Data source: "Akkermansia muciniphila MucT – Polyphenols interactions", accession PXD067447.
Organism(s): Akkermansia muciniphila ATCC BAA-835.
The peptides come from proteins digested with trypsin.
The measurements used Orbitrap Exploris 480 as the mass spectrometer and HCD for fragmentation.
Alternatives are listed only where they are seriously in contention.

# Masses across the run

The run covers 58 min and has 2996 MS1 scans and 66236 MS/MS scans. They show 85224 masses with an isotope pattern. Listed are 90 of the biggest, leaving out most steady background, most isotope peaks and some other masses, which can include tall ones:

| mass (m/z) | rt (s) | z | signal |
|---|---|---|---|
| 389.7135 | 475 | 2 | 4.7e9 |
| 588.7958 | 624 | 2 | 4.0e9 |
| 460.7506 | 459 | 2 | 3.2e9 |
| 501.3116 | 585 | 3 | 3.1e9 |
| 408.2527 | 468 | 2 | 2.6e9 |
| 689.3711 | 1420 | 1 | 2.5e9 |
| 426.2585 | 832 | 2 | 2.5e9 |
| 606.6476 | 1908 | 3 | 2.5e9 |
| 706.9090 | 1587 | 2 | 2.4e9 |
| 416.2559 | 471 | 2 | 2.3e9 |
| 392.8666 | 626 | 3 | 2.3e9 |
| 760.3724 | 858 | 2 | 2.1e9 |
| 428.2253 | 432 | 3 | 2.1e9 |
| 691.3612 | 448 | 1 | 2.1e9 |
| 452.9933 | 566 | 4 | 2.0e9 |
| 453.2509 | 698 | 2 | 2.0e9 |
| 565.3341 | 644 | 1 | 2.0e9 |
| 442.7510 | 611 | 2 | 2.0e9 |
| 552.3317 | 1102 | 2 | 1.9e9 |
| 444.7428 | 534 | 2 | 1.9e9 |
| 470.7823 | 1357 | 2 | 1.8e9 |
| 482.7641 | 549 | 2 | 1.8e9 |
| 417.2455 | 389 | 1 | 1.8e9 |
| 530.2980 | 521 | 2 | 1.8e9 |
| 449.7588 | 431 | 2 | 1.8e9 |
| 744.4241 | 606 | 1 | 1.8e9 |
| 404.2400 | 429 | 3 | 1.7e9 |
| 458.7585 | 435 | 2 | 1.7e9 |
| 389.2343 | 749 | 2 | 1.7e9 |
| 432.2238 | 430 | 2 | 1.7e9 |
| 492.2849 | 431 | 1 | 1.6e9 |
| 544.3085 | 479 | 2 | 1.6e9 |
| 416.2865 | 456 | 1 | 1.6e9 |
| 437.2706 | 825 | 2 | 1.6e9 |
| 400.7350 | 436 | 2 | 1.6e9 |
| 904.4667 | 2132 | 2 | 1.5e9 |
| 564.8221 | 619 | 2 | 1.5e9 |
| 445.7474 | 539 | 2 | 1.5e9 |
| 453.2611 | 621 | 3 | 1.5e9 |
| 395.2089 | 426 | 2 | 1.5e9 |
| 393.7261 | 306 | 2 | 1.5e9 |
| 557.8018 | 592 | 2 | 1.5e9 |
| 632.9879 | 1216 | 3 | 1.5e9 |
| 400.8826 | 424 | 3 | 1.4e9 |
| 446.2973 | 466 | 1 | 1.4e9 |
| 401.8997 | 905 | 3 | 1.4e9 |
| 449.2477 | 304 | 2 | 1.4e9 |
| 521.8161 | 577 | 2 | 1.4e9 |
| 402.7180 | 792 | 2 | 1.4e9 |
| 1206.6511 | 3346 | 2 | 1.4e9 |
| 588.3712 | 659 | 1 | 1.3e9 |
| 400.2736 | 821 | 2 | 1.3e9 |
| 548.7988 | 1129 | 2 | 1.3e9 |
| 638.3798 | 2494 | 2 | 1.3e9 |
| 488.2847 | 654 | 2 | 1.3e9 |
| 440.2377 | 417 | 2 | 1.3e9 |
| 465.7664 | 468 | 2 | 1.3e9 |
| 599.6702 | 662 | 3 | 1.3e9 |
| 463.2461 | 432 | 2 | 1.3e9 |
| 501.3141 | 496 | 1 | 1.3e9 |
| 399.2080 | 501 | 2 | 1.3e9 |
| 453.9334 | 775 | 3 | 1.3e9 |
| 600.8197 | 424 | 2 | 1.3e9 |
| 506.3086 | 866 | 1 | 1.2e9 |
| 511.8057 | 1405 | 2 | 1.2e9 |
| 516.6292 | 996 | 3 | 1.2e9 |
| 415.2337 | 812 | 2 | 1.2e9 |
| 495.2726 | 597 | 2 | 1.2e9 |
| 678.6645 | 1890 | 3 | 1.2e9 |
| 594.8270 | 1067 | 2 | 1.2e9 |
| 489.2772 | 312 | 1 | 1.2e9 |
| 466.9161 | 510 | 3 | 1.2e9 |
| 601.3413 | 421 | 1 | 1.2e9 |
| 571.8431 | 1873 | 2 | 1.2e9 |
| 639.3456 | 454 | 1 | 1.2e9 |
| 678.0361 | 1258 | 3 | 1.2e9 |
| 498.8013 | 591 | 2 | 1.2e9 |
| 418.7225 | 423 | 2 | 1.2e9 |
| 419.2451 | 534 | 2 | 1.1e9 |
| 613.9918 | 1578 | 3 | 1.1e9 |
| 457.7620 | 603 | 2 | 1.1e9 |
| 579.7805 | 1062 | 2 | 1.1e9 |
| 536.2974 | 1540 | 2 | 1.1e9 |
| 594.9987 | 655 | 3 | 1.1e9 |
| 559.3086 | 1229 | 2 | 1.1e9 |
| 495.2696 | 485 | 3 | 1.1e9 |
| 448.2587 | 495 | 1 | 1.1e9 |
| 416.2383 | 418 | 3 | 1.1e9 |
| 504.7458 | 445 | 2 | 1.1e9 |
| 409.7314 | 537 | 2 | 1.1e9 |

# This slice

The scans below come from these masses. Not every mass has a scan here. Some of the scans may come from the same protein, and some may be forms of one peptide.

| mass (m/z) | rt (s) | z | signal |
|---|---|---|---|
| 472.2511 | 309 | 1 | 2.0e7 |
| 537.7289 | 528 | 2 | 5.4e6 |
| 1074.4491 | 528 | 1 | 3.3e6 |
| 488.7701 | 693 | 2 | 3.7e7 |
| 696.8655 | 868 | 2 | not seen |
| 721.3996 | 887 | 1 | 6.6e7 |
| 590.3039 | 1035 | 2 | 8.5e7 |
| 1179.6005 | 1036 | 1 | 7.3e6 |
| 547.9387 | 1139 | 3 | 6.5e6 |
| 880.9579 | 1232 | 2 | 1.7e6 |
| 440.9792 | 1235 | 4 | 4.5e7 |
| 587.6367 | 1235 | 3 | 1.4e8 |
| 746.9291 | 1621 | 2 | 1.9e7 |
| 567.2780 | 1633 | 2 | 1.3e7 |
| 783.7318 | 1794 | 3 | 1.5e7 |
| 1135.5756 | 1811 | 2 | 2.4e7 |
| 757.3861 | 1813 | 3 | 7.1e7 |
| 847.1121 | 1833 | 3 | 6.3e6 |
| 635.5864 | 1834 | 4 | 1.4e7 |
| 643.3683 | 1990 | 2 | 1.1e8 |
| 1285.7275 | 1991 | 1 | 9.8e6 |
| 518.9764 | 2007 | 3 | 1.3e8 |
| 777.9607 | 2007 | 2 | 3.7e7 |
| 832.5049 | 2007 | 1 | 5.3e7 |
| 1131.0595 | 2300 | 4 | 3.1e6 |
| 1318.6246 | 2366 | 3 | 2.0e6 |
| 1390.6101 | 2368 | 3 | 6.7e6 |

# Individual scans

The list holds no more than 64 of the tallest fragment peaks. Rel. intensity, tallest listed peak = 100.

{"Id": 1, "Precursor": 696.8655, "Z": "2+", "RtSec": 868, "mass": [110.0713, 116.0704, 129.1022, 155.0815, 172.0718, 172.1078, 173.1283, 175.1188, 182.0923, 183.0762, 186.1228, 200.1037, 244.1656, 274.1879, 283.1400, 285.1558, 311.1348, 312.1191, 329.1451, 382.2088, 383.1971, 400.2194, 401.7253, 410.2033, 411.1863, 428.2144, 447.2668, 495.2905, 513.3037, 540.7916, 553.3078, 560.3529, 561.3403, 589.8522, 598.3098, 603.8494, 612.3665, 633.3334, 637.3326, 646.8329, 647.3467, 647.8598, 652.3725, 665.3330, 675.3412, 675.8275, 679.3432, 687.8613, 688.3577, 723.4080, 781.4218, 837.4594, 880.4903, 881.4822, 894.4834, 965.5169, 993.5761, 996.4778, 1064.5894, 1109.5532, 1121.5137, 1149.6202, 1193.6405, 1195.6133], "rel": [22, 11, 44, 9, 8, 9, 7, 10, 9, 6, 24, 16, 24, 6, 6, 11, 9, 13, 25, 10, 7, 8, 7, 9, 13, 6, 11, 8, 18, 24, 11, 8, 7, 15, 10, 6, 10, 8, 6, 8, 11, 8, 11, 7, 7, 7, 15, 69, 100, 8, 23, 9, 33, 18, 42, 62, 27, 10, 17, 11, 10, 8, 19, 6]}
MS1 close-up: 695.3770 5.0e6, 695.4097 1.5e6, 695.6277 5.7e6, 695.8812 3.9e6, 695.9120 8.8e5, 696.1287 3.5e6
Fragment annotation: y1 +R 175.1188, y4 +SKG 447.2668, y5 +L 560.3529, y6 +Y 723.4080, y7 +N 837.4594, y8 +G 894.4834, y9 +A 965.5169, y10 +V 1064.5894, y11 +E 1193.6405, b2 +QA 200.1037, b3 +E 329.1451, b4 +V 428.2144, b2-H2O 182.0923, b2-NH3 183.0762, b3-H2O 311.1348, b3-NH3 312.1191, b4-H2O 410.2033, b4-NH3 411.1863, a2 172.1078, a4 400.2194, p-H2O++ 687.8613, p-NH3++ 688.3577, GN internal 172.0718, KG internal 186.1228
Candidate: QAEVAGNYLSKGR
Estimated confidence: almost certain
Source protein: Single-stranded DNA-binding protein (Amuc_1863, B2UN66)

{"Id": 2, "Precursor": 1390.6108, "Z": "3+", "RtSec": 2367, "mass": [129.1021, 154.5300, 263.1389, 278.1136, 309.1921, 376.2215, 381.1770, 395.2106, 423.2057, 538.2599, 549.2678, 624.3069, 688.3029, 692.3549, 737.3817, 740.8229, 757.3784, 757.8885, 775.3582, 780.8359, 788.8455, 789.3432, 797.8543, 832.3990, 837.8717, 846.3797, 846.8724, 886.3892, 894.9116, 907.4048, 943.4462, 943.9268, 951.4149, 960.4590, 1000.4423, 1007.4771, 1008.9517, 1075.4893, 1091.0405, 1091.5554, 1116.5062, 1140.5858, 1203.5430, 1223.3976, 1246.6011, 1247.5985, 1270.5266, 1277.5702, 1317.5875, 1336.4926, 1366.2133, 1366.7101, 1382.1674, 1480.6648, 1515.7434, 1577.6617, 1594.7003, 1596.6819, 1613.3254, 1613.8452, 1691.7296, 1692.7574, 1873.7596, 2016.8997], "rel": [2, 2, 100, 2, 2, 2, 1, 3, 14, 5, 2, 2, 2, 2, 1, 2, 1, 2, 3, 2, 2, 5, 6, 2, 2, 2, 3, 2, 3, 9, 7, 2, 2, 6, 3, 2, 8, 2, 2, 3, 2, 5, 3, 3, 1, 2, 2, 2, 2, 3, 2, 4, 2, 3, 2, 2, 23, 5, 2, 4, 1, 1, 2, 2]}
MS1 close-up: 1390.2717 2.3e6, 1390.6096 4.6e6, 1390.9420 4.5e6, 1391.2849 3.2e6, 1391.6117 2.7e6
Fragment annotation: y2 +PF 263.1389, y3 +I 376.2215, b8 907.4048, b10 +PA 1075.4893, b10++ 538.2599, b11 +Q 1203.5430, b12 +N 1317.5875, b13 +Y 1480.6648, b13++ 740.8229, b14 +N 1594.7003, b14++ 797.8543, b15 +P 1691.7296, b15++ 846.3797, b16++ +P 894.9116, b17++ +P 943.4462, b18 +M 2016.8997, b18++ 1008.9517, b23++ 1277.5702, b14-NH3 1577.6617, b14-H2O++ 788.8455, b14-NH3++ 789.3432, b15-NH3++ 837.8717, b16-NH3++ 886.3892, b18-NH3++ 1000.4423, NY internal 278.1136, PPPM internal 423.2057, PAQNYN internal 688.3029
Candidate: SNNYGQSRPAQNYNPPPMPPTNQPSNDFGDM[Oxidation]DDEIPF selected as M+2
Estimated confidence: more likely than not
Competing matches: SNNYGQSRPAQNYNPPPMPPTNQPSN[Deamidated]DFGDM[Oxidation]DDEIPF selected as M+1 (less likely)
Source protein: Single-stranded DNA-binding protein (Amuc_1863, B2UN66)

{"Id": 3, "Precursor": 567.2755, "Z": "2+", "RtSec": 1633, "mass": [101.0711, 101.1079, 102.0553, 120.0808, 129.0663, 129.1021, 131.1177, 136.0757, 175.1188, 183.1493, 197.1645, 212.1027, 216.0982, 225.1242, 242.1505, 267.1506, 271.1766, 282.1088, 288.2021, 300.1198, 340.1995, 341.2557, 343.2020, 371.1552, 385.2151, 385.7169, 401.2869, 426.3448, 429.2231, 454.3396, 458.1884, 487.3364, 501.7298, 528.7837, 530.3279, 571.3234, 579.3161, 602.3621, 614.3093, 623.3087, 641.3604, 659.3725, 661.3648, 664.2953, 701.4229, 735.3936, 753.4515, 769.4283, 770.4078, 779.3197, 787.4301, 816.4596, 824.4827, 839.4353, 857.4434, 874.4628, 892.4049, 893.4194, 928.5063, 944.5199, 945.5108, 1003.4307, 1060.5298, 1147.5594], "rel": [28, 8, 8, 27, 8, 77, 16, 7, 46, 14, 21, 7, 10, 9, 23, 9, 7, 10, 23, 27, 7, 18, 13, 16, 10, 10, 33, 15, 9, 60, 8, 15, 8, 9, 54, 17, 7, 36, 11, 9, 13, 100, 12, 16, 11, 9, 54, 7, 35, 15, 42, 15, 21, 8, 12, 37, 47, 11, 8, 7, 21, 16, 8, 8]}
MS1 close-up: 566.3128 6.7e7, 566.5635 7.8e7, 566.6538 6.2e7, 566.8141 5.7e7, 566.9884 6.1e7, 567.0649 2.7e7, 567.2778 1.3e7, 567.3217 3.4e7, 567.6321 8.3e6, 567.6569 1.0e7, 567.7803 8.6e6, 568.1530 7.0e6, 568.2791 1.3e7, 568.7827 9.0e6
Fragment annotation: y5 664.2953, y6 +D 779.3197, y7 +L 892.4049, b2 +LQ 242.1505, y1-H2O 129.1021, y8-NH3 1003.4307, y8-H2O++ 501.7298, b2-NH3 225.1242, imm. Q 101.0711, imm. K 101.1079, imm. E 102.0553
Candidate: LQLDSWEDK
Estimated confidence: highly likely
Source protein: Single-stranded DNA-binding protein (Amuc_1863, B2UN66)
Another precursor seems to contribute: KIVLPSDASQEELLR (3+, m/z 566.65): y1 175.1188, y2 288.2021, b3 341.2557, y3 401.2869, b4 454.3396, y4 530.3279, y5 659.3725, b7 753.4515, y6 787.4301, b8 824.4827, y7 874.4628, y9 1060.5298, y10 1147.5594

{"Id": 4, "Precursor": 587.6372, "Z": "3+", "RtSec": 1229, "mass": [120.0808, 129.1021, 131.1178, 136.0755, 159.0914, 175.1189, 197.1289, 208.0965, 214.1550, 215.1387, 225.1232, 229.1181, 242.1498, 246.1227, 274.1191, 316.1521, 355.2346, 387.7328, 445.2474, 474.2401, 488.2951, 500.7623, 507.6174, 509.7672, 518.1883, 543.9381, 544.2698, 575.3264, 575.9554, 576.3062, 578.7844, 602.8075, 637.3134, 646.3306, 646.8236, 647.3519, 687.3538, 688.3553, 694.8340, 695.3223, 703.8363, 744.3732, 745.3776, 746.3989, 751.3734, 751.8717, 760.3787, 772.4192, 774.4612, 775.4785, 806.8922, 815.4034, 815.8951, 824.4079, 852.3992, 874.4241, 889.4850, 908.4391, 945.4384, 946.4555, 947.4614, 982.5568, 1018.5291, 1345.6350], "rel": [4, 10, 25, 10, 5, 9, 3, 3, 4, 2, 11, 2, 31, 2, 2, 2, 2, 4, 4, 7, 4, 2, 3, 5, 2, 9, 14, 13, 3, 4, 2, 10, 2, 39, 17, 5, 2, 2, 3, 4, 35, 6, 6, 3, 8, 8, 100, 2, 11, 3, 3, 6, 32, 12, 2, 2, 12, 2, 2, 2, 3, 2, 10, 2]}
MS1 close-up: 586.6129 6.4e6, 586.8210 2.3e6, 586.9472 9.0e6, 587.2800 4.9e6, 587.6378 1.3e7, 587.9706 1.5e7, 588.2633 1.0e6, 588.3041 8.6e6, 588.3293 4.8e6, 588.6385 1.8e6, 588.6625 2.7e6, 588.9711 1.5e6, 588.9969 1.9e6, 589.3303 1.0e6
Fragment annotation: y1 +R 175.1189, y4 +GQK 488.2951, y5 +S 575.3264, y7 +KA 774.4612, y7++ 387.7328, y8 +D 889.4850, y8++ 445.2474, y9 +E 1018.5291, y9++ 509.7672, y10++ +W 602.8075, y12++ +DS 703.8363, y13++ +L 760.3787, y14++ +Q 824.4079, b2 +LQ 242.1498, b3 +L 355.2346, b11++ 637.3134, y9-H2O++ 500.7623, y12-H2O++ 694.8340, y12-NH3++ 695.3223, y13-H2O++ 751.3734, y13-NH3++ 751.8717, y14-H2O++ 815.4034, y14-NH3++ 815.8951, b2-NH3 225.1232, a2 214.1550, LD internal 229.1181, SW-CO internal 246.1227, SW internal 274.1191, LDS internal 316.1521, DSWE internal 518.1883, imm. W 159.0914
Candidate: LQLDSWEDKASGQKR
Estimated confidence: almost certain
Source protein: Single-stranded DNA-binding protein (Amuc_1863, B2UN66)

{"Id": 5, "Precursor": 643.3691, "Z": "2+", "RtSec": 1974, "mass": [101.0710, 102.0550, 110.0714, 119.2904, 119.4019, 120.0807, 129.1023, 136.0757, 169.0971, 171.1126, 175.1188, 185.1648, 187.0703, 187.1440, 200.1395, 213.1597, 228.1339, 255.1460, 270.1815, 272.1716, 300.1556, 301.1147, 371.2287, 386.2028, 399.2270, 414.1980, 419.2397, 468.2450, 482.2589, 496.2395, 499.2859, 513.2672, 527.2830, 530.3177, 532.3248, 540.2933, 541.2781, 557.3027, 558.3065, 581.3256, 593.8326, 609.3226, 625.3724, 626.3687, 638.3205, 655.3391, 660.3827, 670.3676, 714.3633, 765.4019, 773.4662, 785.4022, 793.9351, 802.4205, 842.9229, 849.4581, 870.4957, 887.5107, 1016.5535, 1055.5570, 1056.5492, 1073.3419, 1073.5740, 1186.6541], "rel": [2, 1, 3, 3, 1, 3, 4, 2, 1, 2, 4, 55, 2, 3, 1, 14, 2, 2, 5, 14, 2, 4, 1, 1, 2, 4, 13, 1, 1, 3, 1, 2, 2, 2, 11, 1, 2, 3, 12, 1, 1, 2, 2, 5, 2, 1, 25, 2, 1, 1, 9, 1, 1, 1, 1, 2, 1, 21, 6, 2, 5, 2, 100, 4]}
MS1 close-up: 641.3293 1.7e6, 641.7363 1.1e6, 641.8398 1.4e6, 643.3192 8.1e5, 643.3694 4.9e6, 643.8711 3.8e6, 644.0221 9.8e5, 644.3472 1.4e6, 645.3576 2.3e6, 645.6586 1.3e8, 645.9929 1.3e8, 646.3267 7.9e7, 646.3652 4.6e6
Fragment annotation: y1 +R 175.1188, y2 +P 272.1716, y3 +F 419.2397, y4 +L 532.3248, y5 +Q 660.3827, y6 +I 773.4662, y7 +N 887.5107, y8 +E 1016.5535, y9 +G 1073.5740, y10 +I 1186.6541, y10++ 593.8326, b2 +VI 213.1597, b3 +G 270.1815, b4 +E 399.2270, b5 +N 513.2672, y2-NH3 255.1460, y9-H2O 1055.5570, y9-NH3 1056.5492, b5-NH3 496.2395, b6-NH3 609.3226, a2 185.1648, a4 371.2287, IG internal 171.1126, GE internal 187.0703, NI-CO internal 200.1395, NI internal 228.1339, IGE internal 300.1556, GEN internal 301.1147, IGEN internal 414.1980, imm. Q 101.0710, imm. E 102.0550, imm. F 120.0807
Candidate: VIGENIQLFPR
Estimated confidence: almost certain
Source protein: Single-stranded DNA-binding protein (Amuc_1863, B2UN66)

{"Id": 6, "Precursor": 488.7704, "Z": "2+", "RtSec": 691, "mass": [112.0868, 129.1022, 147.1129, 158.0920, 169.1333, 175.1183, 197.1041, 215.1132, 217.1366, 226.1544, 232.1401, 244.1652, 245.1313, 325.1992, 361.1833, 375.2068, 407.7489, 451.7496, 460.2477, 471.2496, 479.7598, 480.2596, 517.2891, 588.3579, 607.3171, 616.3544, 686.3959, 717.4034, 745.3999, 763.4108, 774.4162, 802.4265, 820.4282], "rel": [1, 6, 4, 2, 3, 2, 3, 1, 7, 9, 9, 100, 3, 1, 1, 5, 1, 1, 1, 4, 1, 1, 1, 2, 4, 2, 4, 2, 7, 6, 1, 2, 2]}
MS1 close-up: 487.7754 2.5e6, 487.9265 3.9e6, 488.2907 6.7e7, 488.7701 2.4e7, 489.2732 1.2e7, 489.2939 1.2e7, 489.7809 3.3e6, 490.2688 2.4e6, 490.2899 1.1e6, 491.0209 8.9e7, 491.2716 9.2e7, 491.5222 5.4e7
Fragment annotation: y1 +R 175.1183, y2 +G 232.1401, y3 +E 361.1833, y4 +V 460.2477, y5 +F 607.3171, y7 +GV 763.4108, b5 517.2891, b6 +V 616.3544, b7 +E 745.3999, b8 +G 802.4265, y1-NH3 158.0920, y2-NH3 215.1132, y8-NH3++ 451.7496, b2-NH3 197.1041, a6 588.3579, a7 717.4034, p-H2O++ 479.7598, p-NH3++ 480.2596, imm. R-NH3 112.0868
Candidate: GRGVFVEGR
Estimated confidence: almost certain
Source protein: Single-stranded DNA-binding protein (Amuc_1863, B2UN66)

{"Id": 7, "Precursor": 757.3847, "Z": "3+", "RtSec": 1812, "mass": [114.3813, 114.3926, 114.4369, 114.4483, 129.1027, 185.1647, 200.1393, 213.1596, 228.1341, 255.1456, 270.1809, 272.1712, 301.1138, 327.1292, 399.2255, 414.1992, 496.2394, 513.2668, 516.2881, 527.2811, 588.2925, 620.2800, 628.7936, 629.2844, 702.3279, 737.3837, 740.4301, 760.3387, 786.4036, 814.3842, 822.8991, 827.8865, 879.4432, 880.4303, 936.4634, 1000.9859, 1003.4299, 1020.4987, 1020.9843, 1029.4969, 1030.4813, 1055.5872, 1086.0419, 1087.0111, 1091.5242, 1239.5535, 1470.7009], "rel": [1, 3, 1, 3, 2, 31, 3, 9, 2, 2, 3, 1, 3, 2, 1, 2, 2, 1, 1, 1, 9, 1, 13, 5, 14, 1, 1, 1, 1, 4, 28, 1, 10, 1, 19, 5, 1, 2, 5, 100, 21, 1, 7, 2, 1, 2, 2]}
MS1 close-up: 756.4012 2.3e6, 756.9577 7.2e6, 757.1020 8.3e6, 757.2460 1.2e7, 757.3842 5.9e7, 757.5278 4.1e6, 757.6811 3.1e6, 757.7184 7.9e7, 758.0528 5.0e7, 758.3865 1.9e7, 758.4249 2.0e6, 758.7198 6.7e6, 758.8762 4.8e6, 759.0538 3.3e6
Compared with scan 5, the neutral mass is about 984.41 Da heavier. The peaks in common include scan 5's b2, b3, b4, b5 and y2. Moved by the same mass, divided by the ion's charge: scan 5's y10++ to 1086.0419 (y21++ here).
Fragment annotation: y2 +PR 272.1712, y6 588.2925, y8 +GD 760.3387, y11 +GGE 1003.4299, y13++ +PR 628.7936, y14++ +F 702.3279, y16++ +QL 822.8991, y17++ +I 879.4432, y18++ +N 936.4634, y19++ +E 1000.9859, y20++ +G 1029.4969, y21++ +I 1086.0419, b2 +VI 213.1596, b3 +G 270.1809, b4 +E 399.2255, b5 +N 513.2668, y2-NH3 255.1456, y13-NH3 1239.5535, y13-NH3++ 620.2800, y16-NH3++ 814.3842, y20-H2O++ 1020.4987, y20-NH3++ 1020.9843, b5-NH3 496.2394, b7-NH3 737.3837, a2 185.1647, NI-CO internal 200.1393, NI internal 228.1341, GEN internal 301.1138, IGEN internal 414.1992
Candidate: VIGENIQLFPRGGEGDMGGAPR
Estimated confidence: almost certain
Source protein: Single-stranded DNA-binding protein (Amuc_1863, B2UN66)

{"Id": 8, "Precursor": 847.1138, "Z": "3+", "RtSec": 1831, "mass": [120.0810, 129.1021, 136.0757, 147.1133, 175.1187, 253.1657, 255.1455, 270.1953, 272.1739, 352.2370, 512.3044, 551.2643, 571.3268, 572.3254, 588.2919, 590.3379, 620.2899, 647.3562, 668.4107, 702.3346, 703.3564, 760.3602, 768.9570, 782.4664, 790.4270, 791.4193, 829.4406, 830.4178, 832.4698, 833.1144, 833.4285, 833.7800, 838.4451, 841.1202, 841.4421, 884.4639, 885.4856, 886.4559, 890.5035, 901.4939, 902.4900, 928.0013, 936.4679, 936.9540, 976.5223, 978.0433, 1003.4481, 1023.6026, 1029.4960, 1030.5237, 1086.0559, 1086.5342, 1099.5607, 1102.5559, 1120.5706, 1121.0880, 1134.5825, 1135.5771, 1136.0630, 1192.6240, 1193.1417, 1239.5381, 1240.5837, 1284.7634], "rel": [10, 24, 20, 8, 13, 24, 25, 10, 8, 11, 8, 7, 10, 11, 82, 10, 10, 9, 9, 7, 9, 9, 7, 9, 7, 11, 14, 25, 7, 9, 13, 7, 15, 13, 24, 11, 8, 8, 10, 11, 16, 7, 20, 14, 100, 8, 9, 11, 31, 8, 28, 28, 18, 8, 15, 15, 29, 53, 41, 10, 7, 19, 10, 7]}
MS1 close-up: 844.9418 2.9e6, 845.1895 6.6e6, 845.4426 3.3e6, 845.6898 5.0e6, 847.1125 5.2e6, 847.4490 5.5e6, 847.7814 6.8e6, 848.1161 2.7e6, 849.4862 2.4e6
Against scan 7, this peptide measures about 269.19 Da heavier. The peaks in common include that scan's y2, y6, y11, y14++, y18++, y20++ and y21++. Shifted by that mass, divided by the ion's charge: that scan's b4 to 668.4107 (b6 here), b5 to 782.4664 (b7 here), y19++ to 1135.5771 (y22++ here).
Fragment annotation: y1 +R 175.1187, y2 +P 272.1739, y6 588.2919, y11 1003.4481, y14++ +FPR 702.3346, y18++ 936.4679, y20++ +GE 1029.4960, y21++ +I 1086.0559, y22++ +V 1135.5771, b2 +LR 270.1953, b6 668.4107, b7 +N 782.4664, b9 +IQ 1023.6026, b9++ 512.3044, b13++ 768.9570, b16++ +GGE 890.5035, b18++ +GD 976.5223, b22++ 1134.5825, y2-NH3 255.1455, y13-NH3 1239.5381, y13-NH3++ 620.2899, b2-NH3 253.1657, b3-NH3 352.2370, p-H2O+++ 841.1202, p-NH3+++ 841.4421, imm. F 120.0810
Candidate: LRVIGENIQLFPRGGEGDMGGAPR
Estimated confidence: almost certain
Source protein: Single-stranded DNA-binding protein (Amuc_1863, B2UN66)

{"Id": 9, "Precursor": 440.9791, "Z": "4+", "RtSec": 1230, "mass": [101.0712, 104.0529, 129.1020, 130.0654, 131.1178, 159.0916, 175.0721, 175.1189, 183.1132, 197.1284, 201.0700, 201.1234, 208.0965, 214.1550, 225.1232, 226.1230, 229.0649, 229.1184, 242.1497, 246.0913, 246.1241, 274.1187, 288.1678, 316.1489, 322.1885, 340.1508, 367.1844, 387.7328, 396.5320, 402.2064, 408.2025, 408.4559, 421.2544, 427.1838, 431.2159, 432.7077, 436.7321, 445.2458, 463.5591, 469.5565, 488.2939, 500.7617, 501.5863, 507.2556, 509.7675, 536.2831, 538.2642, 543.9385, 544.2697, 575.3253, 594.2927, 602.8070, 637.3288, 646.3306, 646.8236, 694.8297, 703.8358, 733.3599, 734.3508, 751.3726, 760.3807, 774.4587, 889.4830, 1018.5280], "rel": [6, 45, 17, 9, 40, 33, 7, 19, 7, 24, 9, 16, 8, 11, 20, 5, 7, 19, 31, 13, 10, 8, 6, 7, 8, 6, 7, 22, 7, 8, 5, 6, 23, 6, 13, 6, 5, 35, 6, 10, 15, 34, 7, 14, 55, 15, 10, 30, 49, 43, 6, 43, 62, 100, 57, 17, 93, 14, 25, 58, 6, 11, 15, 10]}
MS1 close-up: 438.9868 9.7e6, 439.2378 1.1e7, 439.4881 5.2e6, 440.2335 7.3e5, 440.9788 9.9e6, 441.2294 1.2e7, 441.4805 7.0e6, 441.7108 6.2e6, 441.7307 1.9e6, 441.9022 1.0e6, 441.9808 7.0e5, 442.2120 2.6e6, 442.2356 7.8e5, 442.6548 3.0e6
The same neutral mass as scan 4, in a different charge state and at about the same time. Shared peaks include that scan's y7++, y8, y8++, y9, y9++, y10++, y12++ and y13++.
Fragment annotation: y1 +R 175.1189, y4 +GQK 488.2939, y5 +S 575.3253, y5++ 288.1678, y7 +KA 774.4587, y7++ 387.7328, y8 +D 889.4830, y8++ 445.2458, y9 +E 1018.5280, y9++ 509.7675, y10++ +W 602.8070, y10+++ 402.2064, y11+++ +S 431.2159, y12++ +D 703.8358, y12+++ 469.5565, y13++ +L 760.3807, y13+++ 507.2556, b2 +LQ 242.1497, y8-NH3++ 436.7321, y9-H2O++ 500.7617, y10-NH3++ 594.2927, y12-H2O++ 694.8297, y13-H2O++ 751.3726, b2-NH3 225.1232, a2 214.1550, LD-CO internal 201.1234, LD internal 229.1184, SW-CO internal 246.1241, SW internal 274.1187, LDS internal 316.1489, imm. Q 101.0712, imm. W 159.0916
Candidate: LQLDSWEDKASGQKR
Estimated confidence: almost certain
Source protein: Single-stranded DNA-binding protein (Amuc_1863, B2UN66)

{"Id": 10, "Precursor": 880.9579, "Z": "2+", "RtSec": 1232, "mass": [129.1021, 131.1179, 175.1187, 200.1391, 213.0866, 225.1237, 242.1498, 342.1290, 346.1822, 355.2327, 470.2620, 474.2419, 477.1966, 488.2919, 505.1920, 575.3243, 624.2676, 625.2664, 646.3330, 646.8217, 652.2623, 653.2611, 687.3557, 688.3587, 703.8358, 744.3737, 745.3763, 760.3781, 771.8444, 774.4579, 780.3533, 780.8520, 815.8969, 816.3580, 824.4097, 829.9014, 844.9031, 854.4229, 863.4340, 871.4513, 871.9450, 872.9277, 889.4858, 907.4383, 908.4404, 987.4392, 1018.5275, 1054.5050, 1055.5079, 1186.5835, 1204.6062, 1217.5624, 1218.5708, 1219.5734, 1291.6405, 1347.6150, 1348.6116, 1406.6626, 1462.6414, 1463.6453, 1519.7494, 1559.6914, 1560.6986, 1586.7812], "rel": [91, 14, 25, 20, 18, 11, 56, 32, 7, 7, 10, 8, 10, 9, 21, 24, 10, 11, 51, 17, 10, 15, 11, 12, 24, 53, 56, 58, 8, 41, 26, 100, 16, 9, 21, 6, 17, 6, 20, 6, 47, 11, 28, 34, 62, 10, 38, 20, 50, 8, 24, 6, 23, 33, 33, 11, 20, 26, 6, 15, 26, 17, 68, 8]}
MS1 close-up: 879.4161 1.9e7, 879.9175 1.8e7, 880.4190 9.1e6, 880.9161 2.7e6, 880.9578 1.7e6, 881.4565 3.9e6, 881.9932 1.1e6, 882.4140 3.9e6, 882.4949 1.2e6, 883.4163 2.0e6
The same neutral mass as scan 4, at another charge and at about the same time. Recurring here: that scan's y4, y5, y7, y8, y9, y12++, y13++ and y14++.
Fragment annotation: y1 +R 175.1187, y4 +GQK 488.2919, y5 +S 575.3243, y7 +KA 774.4579, y8 +D 889.4858, y9 +E 1018.5275, y10 +W 1204.6062, y11 +S 1291.6405, y12 +D 1406.6626, y12++ 703.8358, y13 +L 1519.7494, y13++ 760.3781, y14++ +Q 824.4097, b2 +LQ 242.1498, b3 +L 355.2327, b4 +D 470.2620, b8 987.4392, b10 +KA 1186.5835, b14 1586.7812, y14-NH3++ 815.8969, b2-NH3 225.1237, p-H2O++ 871.9450
Candidate: LQLDSWEDKASGQKR
Estimated confidence: highly likely
Source protein: Single-stranded DNA-binding protein (Amuc_1863, B2UN66)
Another precursor seems to contribute: AKPDEYFYGGGVQNGR (2+, m/z 879.42): b2 200.1391, y3 346.1822, y4 474.2419, y7 687.3557, y8 744.3737, y9 907.4383, y10 1054.5050, y11 1217.5624

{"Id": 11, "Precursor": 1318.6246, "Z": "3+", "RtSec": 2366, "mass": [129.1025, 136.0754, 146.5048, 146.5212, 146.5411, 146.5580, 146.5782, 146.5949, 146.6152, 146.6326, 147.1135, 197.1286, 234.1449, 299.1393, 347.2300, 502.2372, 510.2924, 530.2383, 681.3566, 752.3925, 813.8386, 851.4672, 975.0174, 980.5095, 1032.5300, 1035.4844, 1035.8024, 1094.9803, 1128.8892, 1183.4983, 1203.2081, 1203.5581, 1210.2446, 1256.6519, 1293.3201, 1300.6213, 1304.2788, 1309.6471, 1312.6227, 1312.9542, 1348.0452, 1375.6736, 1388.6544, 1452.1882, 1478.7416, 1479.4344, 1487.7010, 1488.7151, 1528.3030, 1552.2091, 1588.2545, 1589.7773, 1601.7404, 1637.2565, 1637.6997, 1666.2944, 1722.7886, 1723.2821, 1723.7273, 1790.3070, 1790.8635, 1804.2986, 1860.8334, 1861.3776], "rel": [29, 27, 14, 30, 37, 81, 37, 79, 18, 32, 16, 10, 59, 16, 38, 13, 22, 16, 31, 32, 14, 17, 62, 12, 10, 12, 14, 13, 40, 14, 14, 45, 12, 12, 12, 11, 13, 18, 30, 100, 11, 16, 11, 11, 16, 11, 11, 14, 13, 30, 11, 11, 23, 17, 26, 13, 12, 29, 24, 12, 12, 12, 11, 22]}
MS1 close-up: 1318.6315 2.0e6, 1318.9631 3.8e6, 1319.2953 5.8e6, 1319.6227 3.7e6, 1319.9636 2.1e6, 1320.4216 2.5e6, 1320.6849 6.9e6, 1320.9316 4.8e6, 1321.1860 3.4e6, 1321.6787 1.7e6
Fragment annotation: y1 +K 147.1135, y2 +S 234.1449, y3 +L 347.2300, y4 +Y 510.2924, y6 +GN 681.3566, y7 +A 752.3925, y8 +V 851.4672, y9 +E 980.5095, y17++ 975.0174, y18++ +D 1032.5300, y22++ 1256.6519, b25++ 1487.7010, b26++ +E 1552.2091, b27++ +V 1601.7404, b28++ +A 1637.2565, b30++ +GN 1722.7886, b31++ +Y 1804.2986, y1-H2O 129.1025, b14-H2O++ 813.8386, b19-NH3++ 1094.9803, a2 299.1393, p-H2O+++ 1312.6227, p-NH3+++ 1312.9542, imm. Y 136.0754, b30++ M+1 1723.2821
Candidate: YYAGDNSERQEETTFVDVTLWNRQAEVAGNYLSK
Estimated confidence: highly likely
Source protein: Single-stranded DNA-binding protein (Amuc_1863, B2UN66)

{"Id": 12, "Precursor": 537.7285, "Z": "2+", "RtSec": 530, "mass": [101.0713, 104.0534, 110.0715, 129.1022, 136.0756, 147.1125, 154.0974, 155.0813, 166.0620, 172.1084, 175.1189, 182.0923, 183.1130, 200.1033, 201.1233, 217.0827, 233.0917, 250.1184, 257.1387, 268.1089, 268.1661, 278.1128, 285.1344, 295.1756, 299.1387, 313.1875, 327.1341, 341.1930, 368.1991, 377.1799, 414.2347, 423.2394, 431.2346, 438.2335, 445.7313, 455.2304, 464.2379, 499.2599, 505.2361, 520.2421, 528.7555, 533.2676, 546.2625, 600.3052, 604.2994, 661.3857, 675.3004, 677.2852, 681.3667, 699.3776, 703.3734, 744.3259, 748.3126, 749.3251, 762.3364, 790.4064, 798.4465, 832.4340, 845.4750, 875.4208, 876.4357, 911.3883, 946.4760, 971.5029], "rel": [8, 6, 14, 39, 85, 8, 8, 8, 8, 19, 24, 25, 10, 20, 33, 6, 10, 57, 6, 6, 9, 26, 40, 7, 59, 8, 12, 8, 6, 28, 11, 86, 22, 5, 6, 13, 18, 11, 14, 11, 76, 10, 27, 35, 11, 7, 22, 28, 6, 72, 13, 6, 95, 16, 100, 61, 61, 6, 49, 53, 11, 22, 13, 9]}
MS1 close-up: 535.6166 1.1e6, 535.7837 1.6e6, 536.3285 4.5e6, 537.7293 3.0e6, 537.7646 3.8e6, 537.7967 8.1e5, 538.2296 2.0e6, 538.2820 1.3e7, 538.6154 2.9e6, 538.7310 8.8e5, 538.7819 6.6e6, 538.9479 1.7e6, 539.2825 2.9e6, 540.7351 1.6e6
Fragment annotation: y1 +R 175.1189, y4 +NSE 505.2361, y6 +GD 677.2852, y8 +YA 911.3883, b2 +YY 327.1341, a2 299.1387, imm. Y 136.0756
Candidate: YYAGDNSER
Estimated confidence: almost certain
Source protein: Single-stranded DNA-binding protein (Amuc_1863, B2UN66)
Another precursor seems to contribute: NYVVTGTHGK (2+, m/z 538.28): y1 147.1125, b2 278.1128, y3 341.1930, b3 377.1799, y5 499.2599, y7 699.3776, y8 798.4465

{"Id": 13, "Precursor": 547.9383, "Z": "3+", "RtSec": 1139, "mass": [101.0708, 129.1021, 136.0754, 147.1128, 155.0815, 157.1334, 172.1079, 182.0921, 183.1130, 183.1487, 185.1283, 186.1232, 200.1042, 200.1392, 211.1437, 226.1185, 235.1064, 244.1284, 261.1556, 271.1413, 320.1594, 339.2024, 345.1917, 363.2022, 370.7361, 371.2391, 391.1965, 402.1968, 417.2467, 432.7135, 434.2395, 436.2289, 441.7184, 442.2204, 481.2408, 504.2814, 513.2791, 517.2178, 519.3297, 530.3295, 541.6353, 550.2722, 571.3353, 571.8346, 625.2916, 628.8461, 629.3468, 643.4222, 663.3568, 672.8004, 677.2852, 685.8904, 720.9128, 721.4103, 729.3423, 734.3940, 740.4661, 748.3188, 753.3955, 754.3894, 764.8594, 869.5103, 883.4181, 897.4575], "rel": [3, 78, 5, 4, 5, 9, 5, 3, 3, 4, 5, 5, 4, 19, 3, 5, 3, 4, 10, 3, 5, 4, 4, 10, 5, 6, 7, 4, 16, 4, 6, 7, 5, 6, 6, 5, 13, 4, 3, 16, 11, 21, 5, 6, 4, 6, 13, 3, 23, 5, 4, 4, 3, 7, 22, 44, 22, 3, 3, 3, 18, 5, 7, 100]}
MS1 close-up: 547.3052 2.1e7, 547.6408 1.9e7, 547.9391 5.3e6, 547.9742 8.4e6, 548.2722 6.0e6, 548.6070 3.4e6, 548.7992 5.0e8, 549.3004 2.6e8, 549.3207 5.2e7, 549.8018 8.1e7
Fragment annotation: y3 +SER 391.1965, y6 +GDN 677.2852, y7 +A 748.3188, y11++ 672.8004, y12++ +I 729.3423, y13++ +A 764.8594, b2 +LA 185.1283, a2 157.1334, imm. Y 136.0754
Candidate: LAINRYYAGDNSER
Estimated confidence: highly likely
Source protein: Single-stranded DNA-binding protein (Amuc_1863, B2UN66)
Another precursor seems to contribute: QAAIDSGKEPIIGVNK (3+, m/z 547.30): y1 147.1128, b2 200.1042, y2 261.1556, b3 271.1413, y4 417.2467, y5 530.3295, y7 740.4661, y8 869.5103

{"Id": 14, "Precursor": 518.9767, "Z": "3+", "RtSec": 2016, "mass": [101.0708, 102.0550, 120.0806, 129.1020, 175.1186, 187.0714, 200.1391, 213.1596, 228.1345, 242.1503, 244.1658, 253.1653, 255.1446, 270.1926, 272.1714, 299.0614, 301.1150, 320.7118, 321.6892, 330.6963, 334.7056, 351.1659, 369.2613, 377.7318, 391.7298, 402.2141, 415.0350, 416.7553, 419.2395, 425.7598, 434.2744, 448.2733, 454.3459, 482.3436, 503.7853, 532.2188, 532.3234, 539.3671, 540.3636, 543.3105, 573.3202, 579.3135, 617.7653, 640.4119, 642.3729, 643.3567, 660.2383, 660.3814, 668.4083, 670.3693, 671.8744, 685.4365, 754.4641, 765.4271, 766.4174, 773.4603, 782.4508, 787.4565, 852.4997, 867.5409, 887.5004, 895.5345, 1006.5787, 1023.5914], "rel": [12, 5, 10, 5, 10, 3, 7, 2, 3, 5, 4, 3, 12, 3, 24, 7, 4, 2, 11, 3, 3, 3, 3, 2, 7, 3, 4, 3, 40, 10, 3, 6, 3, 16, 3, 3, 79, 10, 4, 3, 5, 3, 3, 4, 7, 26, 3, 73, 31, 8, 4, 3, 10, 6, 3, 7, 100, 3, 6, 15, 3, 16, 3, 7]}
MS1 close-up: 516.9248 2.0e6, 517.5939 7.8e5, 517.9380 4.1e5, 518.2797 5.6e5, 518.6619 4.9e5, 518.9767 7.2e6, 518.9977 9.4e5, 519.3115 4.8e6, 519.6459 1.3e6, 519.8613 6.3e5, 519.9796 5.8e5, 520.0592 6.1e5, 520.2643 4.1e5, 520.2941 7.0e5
Against scan 5, the neutral mass is about 269.18 Da heavier. The peaks in common include scan 5's y1, y2, y3, y4, y5, y6 and y7. Shifted by that mass: scan 5's b2 to 482.3436 (b4 here), b3 to 539.3671 (b5 here), b4 to 668.4083 (b6 here), b5 to 782.4508 (b7 here).
Fragment annotation: y1 +R 175.1186, y2 +P 272.1714, y3 +F 419.2395, y4 +L 532.3234, y5 +Q 660.3814, y5++ 330.6963, y6 +I 773.4603, y7 +N 887.5004, y11++ 643.3567, b2 +LR 270.1926, b3 +V 369.2613, b4 +I 482.3436, b5 +G 539.3671, b6 +E 668.4083, b6++ 334.7056, b7 +N 782.4508, b7++ 391.7298, b8 +I 895.5345, b8++ 448.2733, b9 +Q 1023.5914, b11++ +LF 642.3729, y2-NH3 255.1446, y3-NH3 402.2141, b2-NH3 253.1653, b7-NH3 765.4271, b9-NH3 1006.5787, b9-NH3++ 503.7853, a4 454.3459, a6 640.4119, a8 867.5409, GE internal 187.0714, NI-CO internal 200.1391, VI internal 213.1596, NI internal 228.1345, IQ internal 242.1503, GEN internal 301.1150, imm. Q 101.0708, imm. E 102.0550, imm. F 120.0806
Candidate: LRVIGENIQLFPR
Estimated confidence: almost certain
Source protein: Single-stranded DNA-binding protein (Amuc_1863, B2UN66)

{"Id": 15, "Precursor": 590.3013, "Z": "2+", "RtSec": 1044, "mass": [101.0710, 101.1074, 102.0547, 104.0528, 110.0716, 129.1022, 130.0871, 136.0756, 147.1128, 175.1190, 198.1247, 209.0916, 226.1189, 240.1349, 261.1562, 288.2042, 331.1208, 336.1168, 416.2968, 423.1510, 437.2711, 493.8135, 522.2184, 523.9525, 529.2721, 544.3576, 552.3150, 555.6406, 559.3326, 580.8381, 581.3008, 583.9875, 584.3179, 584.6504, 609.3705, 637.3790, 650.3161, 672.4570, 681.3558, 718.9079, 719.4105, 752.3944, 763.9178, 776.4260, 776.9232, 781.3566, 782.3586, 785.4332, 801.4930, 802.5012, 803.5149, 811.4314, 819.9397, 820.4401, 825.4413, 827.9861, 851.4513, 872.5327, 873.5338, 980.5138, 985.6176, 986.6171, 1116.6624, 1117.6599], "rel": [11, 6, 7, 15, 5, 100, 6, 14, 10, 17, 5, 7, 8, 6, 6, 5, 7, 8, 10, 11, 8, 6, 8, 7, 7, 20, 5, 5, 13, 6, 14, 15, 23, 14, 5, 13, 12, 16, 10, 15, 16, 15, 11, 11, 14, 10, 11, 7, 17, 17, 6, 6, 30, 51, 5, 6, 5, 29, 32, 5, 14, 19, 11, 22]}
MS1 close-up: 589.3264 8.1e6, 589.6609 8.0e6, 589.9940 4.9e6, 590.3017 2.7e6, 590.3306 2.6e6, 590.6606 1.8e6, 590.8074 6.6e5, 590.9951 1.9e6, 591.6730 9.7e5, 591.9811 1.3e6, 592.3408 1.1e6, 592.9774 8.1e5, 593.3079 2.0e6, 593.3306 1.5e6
Compared with scan 1, this peptide measures about 213.13 Da lighter. Moved by the same mass: scan 1's y8 to 681.3558 (y6 here), y9 to 752.3944 (y7 here), y11 to 980.5138 (y9 here).
Fragment annotation: y1 +K 147.1128, y6 681.3558, y7 +A 752.3944, y9 +EV 980.5138, y1-H2O 129.1022, y1-NH3 130.0871, a1 101.0710, p-H2O++ 581.3008, imm. K 101.1074, imm. E 102.0547, imm. Y 136.0756
Candidate: QAEVAGNYLSK
Estimated confidence: highly likely
Source protein: Single-stranded DNA-binding protein (Amuc_1863, B2UN66)
Another precursor seems to contribute: KSDYGVMLAEKQKLR (3+, m/z 589.32): y1 175.1190, y2 288.2042, y3 416.2968, y4 544.3576, b6 650.3161, b7 781.3566, y6 801.4930, y7 872.5327, y8 985.6176, y9 1116.6624

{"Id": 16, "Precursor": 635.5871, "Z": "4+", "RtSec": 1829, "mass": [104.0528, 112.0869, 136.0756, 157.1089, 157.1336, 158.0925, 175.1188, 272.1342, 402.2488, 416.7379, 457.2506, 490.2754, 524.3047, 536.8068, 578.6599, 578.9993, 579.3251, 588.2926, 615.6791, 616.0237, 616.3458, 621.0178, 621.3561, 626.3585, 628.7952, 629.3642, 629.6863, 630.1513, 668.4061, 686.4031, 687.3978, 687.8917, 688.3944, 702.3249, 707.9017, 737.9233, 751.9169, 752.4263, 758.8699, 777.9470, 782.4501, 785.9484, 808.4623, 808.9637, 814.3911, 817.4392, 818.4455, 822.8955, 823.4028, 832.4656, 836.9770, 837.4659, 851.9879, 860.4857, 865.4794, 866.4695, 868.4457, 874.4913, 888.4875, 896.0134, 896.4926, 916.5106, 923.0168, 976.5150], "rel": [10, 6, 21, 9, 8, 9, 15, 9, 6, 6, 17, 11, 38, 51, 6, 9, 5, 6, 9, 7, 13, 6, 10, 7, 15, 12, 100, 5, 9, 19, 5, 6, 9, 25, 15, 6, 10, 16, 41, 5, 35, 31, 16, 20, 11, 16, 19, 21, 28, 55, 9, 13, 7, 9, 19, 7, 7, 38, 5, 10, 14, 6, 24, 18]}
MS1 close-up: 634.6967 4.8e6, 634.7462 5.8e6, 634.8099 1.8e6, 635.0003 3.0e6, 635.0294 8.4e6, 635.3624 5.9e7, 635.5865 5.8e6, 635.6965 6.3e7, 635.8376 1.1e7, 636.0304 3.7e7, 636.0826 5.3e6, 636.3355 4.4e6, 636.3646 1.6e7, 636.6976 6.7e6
Same neutral mass as scan 8, in a different charge state and at about the same time. Recurring here: scan 8's b6, b7, b18++, y1, y6 and y14++.
Fragment annotation: y1 +R 175.1188, y5 457.2506, y6 +M 588.2926, y13++ 628.7952, y14++ +F 702.3249, y15++ +L 758.8699, y16++ +Q 822.8955, b6 668.4061, b7 +N 782.4501, b18++ 976.5150, y1-H2O 157.1089, y1-NH3 158.0925, y16-NH3++ 814.3911, imm. M 104.0528, imm. R-NH3 112.0869, y16++ M+1 823.4028
Candidate: LRVIGENIQLFPRGGEGDMGGAPR
Estimated confidence: highly likely
Source protein: Single-stranded DNA-binding protein (Amuc_1863, B2UN66)
Another precursor seems to contribute: RIGYPVMVRPSFVLGGR (3+, m/z 635.36): b4 490.2754, b7 817.4392, y8 832.4656, b8 916.5106

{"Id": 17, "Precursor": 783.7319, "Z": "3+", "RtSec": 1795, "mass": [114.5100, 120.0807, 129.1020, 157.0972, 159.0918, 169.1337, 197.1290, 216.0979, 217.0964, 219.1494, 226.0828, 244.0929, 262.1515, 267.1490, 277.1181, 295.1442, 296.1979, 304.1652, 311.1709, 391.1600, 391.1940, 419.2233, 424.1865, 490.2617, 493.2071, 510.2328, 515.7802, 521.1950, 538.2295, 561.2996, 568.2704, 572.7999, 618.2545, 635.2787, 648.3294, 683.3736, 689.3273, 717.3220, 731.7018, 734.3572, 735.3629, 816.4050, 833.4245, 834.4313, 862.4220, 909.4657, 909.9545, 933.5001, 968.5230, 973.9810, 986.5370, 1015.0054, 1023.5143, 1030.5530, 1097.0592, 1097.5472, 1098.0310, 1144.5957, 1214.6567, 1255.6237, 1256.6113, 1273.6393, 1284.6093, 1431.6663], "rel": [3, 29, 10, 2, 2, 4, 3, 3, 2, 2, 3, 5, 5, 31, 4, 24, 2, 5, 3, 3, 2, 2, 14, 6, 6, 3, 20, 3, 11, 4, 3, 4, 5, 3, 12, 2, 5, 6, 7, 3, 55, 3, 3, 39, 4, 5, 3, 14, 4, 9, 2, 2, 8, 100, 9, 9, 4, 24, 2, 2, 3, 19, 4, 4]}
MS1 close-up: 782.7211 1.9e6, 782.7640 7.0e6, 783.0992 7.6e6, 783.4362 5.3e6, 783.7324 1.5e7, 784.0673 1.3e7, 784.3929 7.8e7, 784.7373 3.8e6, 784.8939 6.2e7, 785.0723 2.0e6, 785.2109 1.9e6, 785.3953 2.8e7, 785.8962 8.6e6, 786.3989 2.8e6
Fragment annotation: y4 419.2233, y5 +A 490.2617, y8 +EDK 862.4220, y10++ +SW 568.2704, y16++ 909.4657, y17++ +E 973.9810, y18++ +V 1023.5143, y19++ +F 1097.0592, y19+++ 731.7018, b2 +GV 157.0972, b3 +F 304.1652, b9 986.5370, b11 +LD 1214.6567, y18-NH3++ 1015.0054, b9-H2O 968.5230, a2 129.1020, imm. F 120.0807, imm. W 159.0918
Candidate: GVFVEGRLQLDSWEDKASGQK
Estimated confidence: highly likely
Source protein: Single-stranded DNA-binding protein (Amuc_1863, B2UN66)
Another precursor seems to contribute: FFENPVVSSAVESR (2+, m/z 784.39): y2 262.1515, b2 295.1442, y3 391.1940, b3 424.1865, b4 538.2295, y5 561.2996, b5 635.2787, y6 648.3294, y7 735.3629, y8 834.4313, y9 933.5001, y10 1030.5530, y11 1144.5957, y12 1273.6393

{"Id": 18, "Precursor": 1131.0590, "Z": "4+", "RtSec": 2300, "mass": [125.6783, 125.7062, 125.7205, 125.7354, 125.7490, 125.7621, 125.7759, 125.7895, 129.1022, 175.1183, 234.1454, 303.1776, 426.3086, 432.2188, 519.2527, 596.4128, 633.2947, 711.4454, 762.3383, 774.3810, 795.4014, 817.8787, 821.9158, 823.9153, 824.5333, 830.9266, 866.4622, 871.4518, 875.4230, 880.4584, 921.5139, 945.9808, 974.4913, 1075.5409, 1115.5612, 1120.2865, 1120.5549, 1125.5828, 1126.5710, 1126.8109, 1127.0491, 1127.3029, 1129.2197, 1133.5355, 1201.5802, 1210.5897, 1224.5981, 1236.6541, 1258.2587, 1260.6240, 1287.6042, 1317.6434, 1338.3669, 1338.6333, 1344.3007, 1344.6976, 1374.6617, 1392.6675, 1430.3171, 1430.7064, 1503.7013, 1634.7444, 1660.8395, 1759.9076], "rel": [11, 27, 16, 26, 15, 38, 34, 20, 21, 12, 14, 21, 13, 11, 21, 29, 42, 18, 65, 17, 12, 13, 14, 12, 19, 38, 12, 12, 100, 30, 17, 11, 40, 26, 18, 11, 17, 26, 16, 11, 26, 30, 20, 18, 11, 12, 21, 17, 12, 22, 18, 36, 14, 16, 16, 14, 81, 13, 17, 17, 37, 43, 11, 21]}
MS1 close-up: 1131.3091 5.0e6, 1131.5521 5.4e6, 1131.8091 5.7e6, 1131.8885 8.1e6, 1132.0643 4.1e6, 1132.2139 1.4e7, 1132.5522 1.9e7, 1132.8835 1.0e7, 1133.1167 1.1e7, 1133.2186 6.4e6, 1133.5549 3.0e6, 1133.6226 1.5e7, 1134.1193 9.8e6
Fragment annotation: y2 +SK 234.1454, b12 1338.6333, y1-H2O 129.1022, b10-NH3 1120.5549, p-H2O++++ 1126.5710, p-NH3++++ 1126.8109
Candidate: LAINRYYAGDNSERQEETTFVDVTLWNRQAEVAGNYLSK
Estimated confidence: about even
Source protein: Single-stranded DNA-binding protein (Amuc_1863, B2UN66), if the peptide is right

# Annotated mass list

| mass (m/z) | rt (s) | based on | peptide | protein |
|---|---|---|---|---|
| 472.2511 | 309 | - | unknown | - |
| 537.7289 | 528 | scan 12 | YYAGDNSER | Single-stranded DNA-binding protein (B2UN66) |
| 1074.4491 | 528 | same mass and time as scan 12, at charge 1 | YYAGDNSER | Single-stranded DNA-binding protein (B2UN66) |
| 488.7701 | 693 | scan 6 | GRGVFVEGR | Single-stranded DNA-binding protein (B2UN66) |
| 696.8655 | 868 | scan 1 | QAEVAGNYLSKGR | Single-stranded DNA-binding protein (B2UN66) |
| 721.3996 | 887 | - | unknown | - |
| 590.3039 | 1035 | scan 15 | QAEVAGNYLSK | Single-stranded DNA-binding protein (B2UN66) |
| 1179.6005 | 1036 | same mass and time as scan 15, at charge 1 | QAEVAGNYLSK | Single-stranded DNA-binding protein (B2UN66) |
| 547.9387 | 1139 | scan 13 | LAINRYYAGDNSER | Single-stranded DNA-binding protein (B2UN66) |
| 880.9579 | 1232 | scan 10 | LQLDSWEDKASGQKR | Single-stranded DNA-binding protein (B2UN66) |
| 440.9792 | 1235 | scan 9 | LQLDSWEDKASGQKR | Single-stranded DNA-binding protein (B2UN66) |
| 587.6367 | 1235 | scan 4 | LQLDSWEDKASGQKR | Single-stranded DNA-binding protein (B2UN66) |
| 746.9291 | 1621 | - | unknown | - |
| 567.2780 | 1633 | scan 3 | LQLDSWEDK | Single-stranded DNA-binding protein (B2UN66) |
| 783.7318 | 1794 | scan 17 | GVFVEGRLQLDSWEDKASGQK | Single-stranded DNA-binding protein (B2UN66) |
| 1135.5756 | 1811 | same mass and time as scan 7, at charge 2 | VIGENIQLFPRGGEGDMGGAPR | Single-stranded DNA-binding protein (B2UN66) |
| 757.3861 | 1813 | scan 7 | VIGENIQLFPRGGEGDMGGAPR | Single-stranded DNA-binding protein (B2UN66) |
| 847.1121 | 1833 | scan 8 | LRVIGENIQLFPRGGEGDMGGAPR | Single-stranded DNA-binding protein (B2UN66) |
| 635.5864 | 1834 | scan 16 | LRVIGENIQLFPRGGEGDMGGAPR | Single-stranded DNA-binding protein (B2UN66) |
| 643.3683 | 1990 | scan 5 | VIGENIQLFPR | Single-stranded DNA-binding protein (B2UN66) |
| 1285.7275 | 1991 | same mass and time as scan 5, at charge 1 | VIGENIQLFPR | Single-stranded DNA-binding protein (B2UN66) |
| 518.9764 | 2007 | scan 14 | LRVIGENIQLFPR | Single-stranded DNA-binding protein (B2UN66) |
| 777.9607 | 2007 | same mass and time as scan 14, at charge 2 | LRVIGENIQLFPR | Single-stranded DNA-binding protein (B2UN66) |
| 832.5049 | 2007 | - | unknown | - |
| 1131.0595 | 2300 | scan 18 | LAINRYYAGDNSERQEETTFVDVTLWNRQAEVAGNYLSK (uncertain) | Single-stranded DNA-binding protein (B2UN66), if the peptide is right |
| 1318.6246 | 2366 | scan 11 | YYAGDNSERQEETTFVDVTLWNRQAEVAGNYLSK | Single-stranded DNA-binding protein (B2UN66) |
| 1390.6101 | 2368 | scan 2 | SNNYGQSRPAQNYNPPPMPPTNQPSNDFGDM[Oxidation]DDEIPF selected as M+2 (uncertain) | Single-stranded DNA-binding protein (B2UN66) |

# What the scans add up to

- Scans 1, 2, 3, 4, 5, 6, 7, 8, 9, 10, 11, 12, 13, 14, 15, 16 and 17: 14 peptides of Single-stranded DNA-binding protein (Amuc_1863, B2UN66). These scans cover residues 33-95, 98-121 and 130-166 of its 166 residues. Scan 18 may belong here too.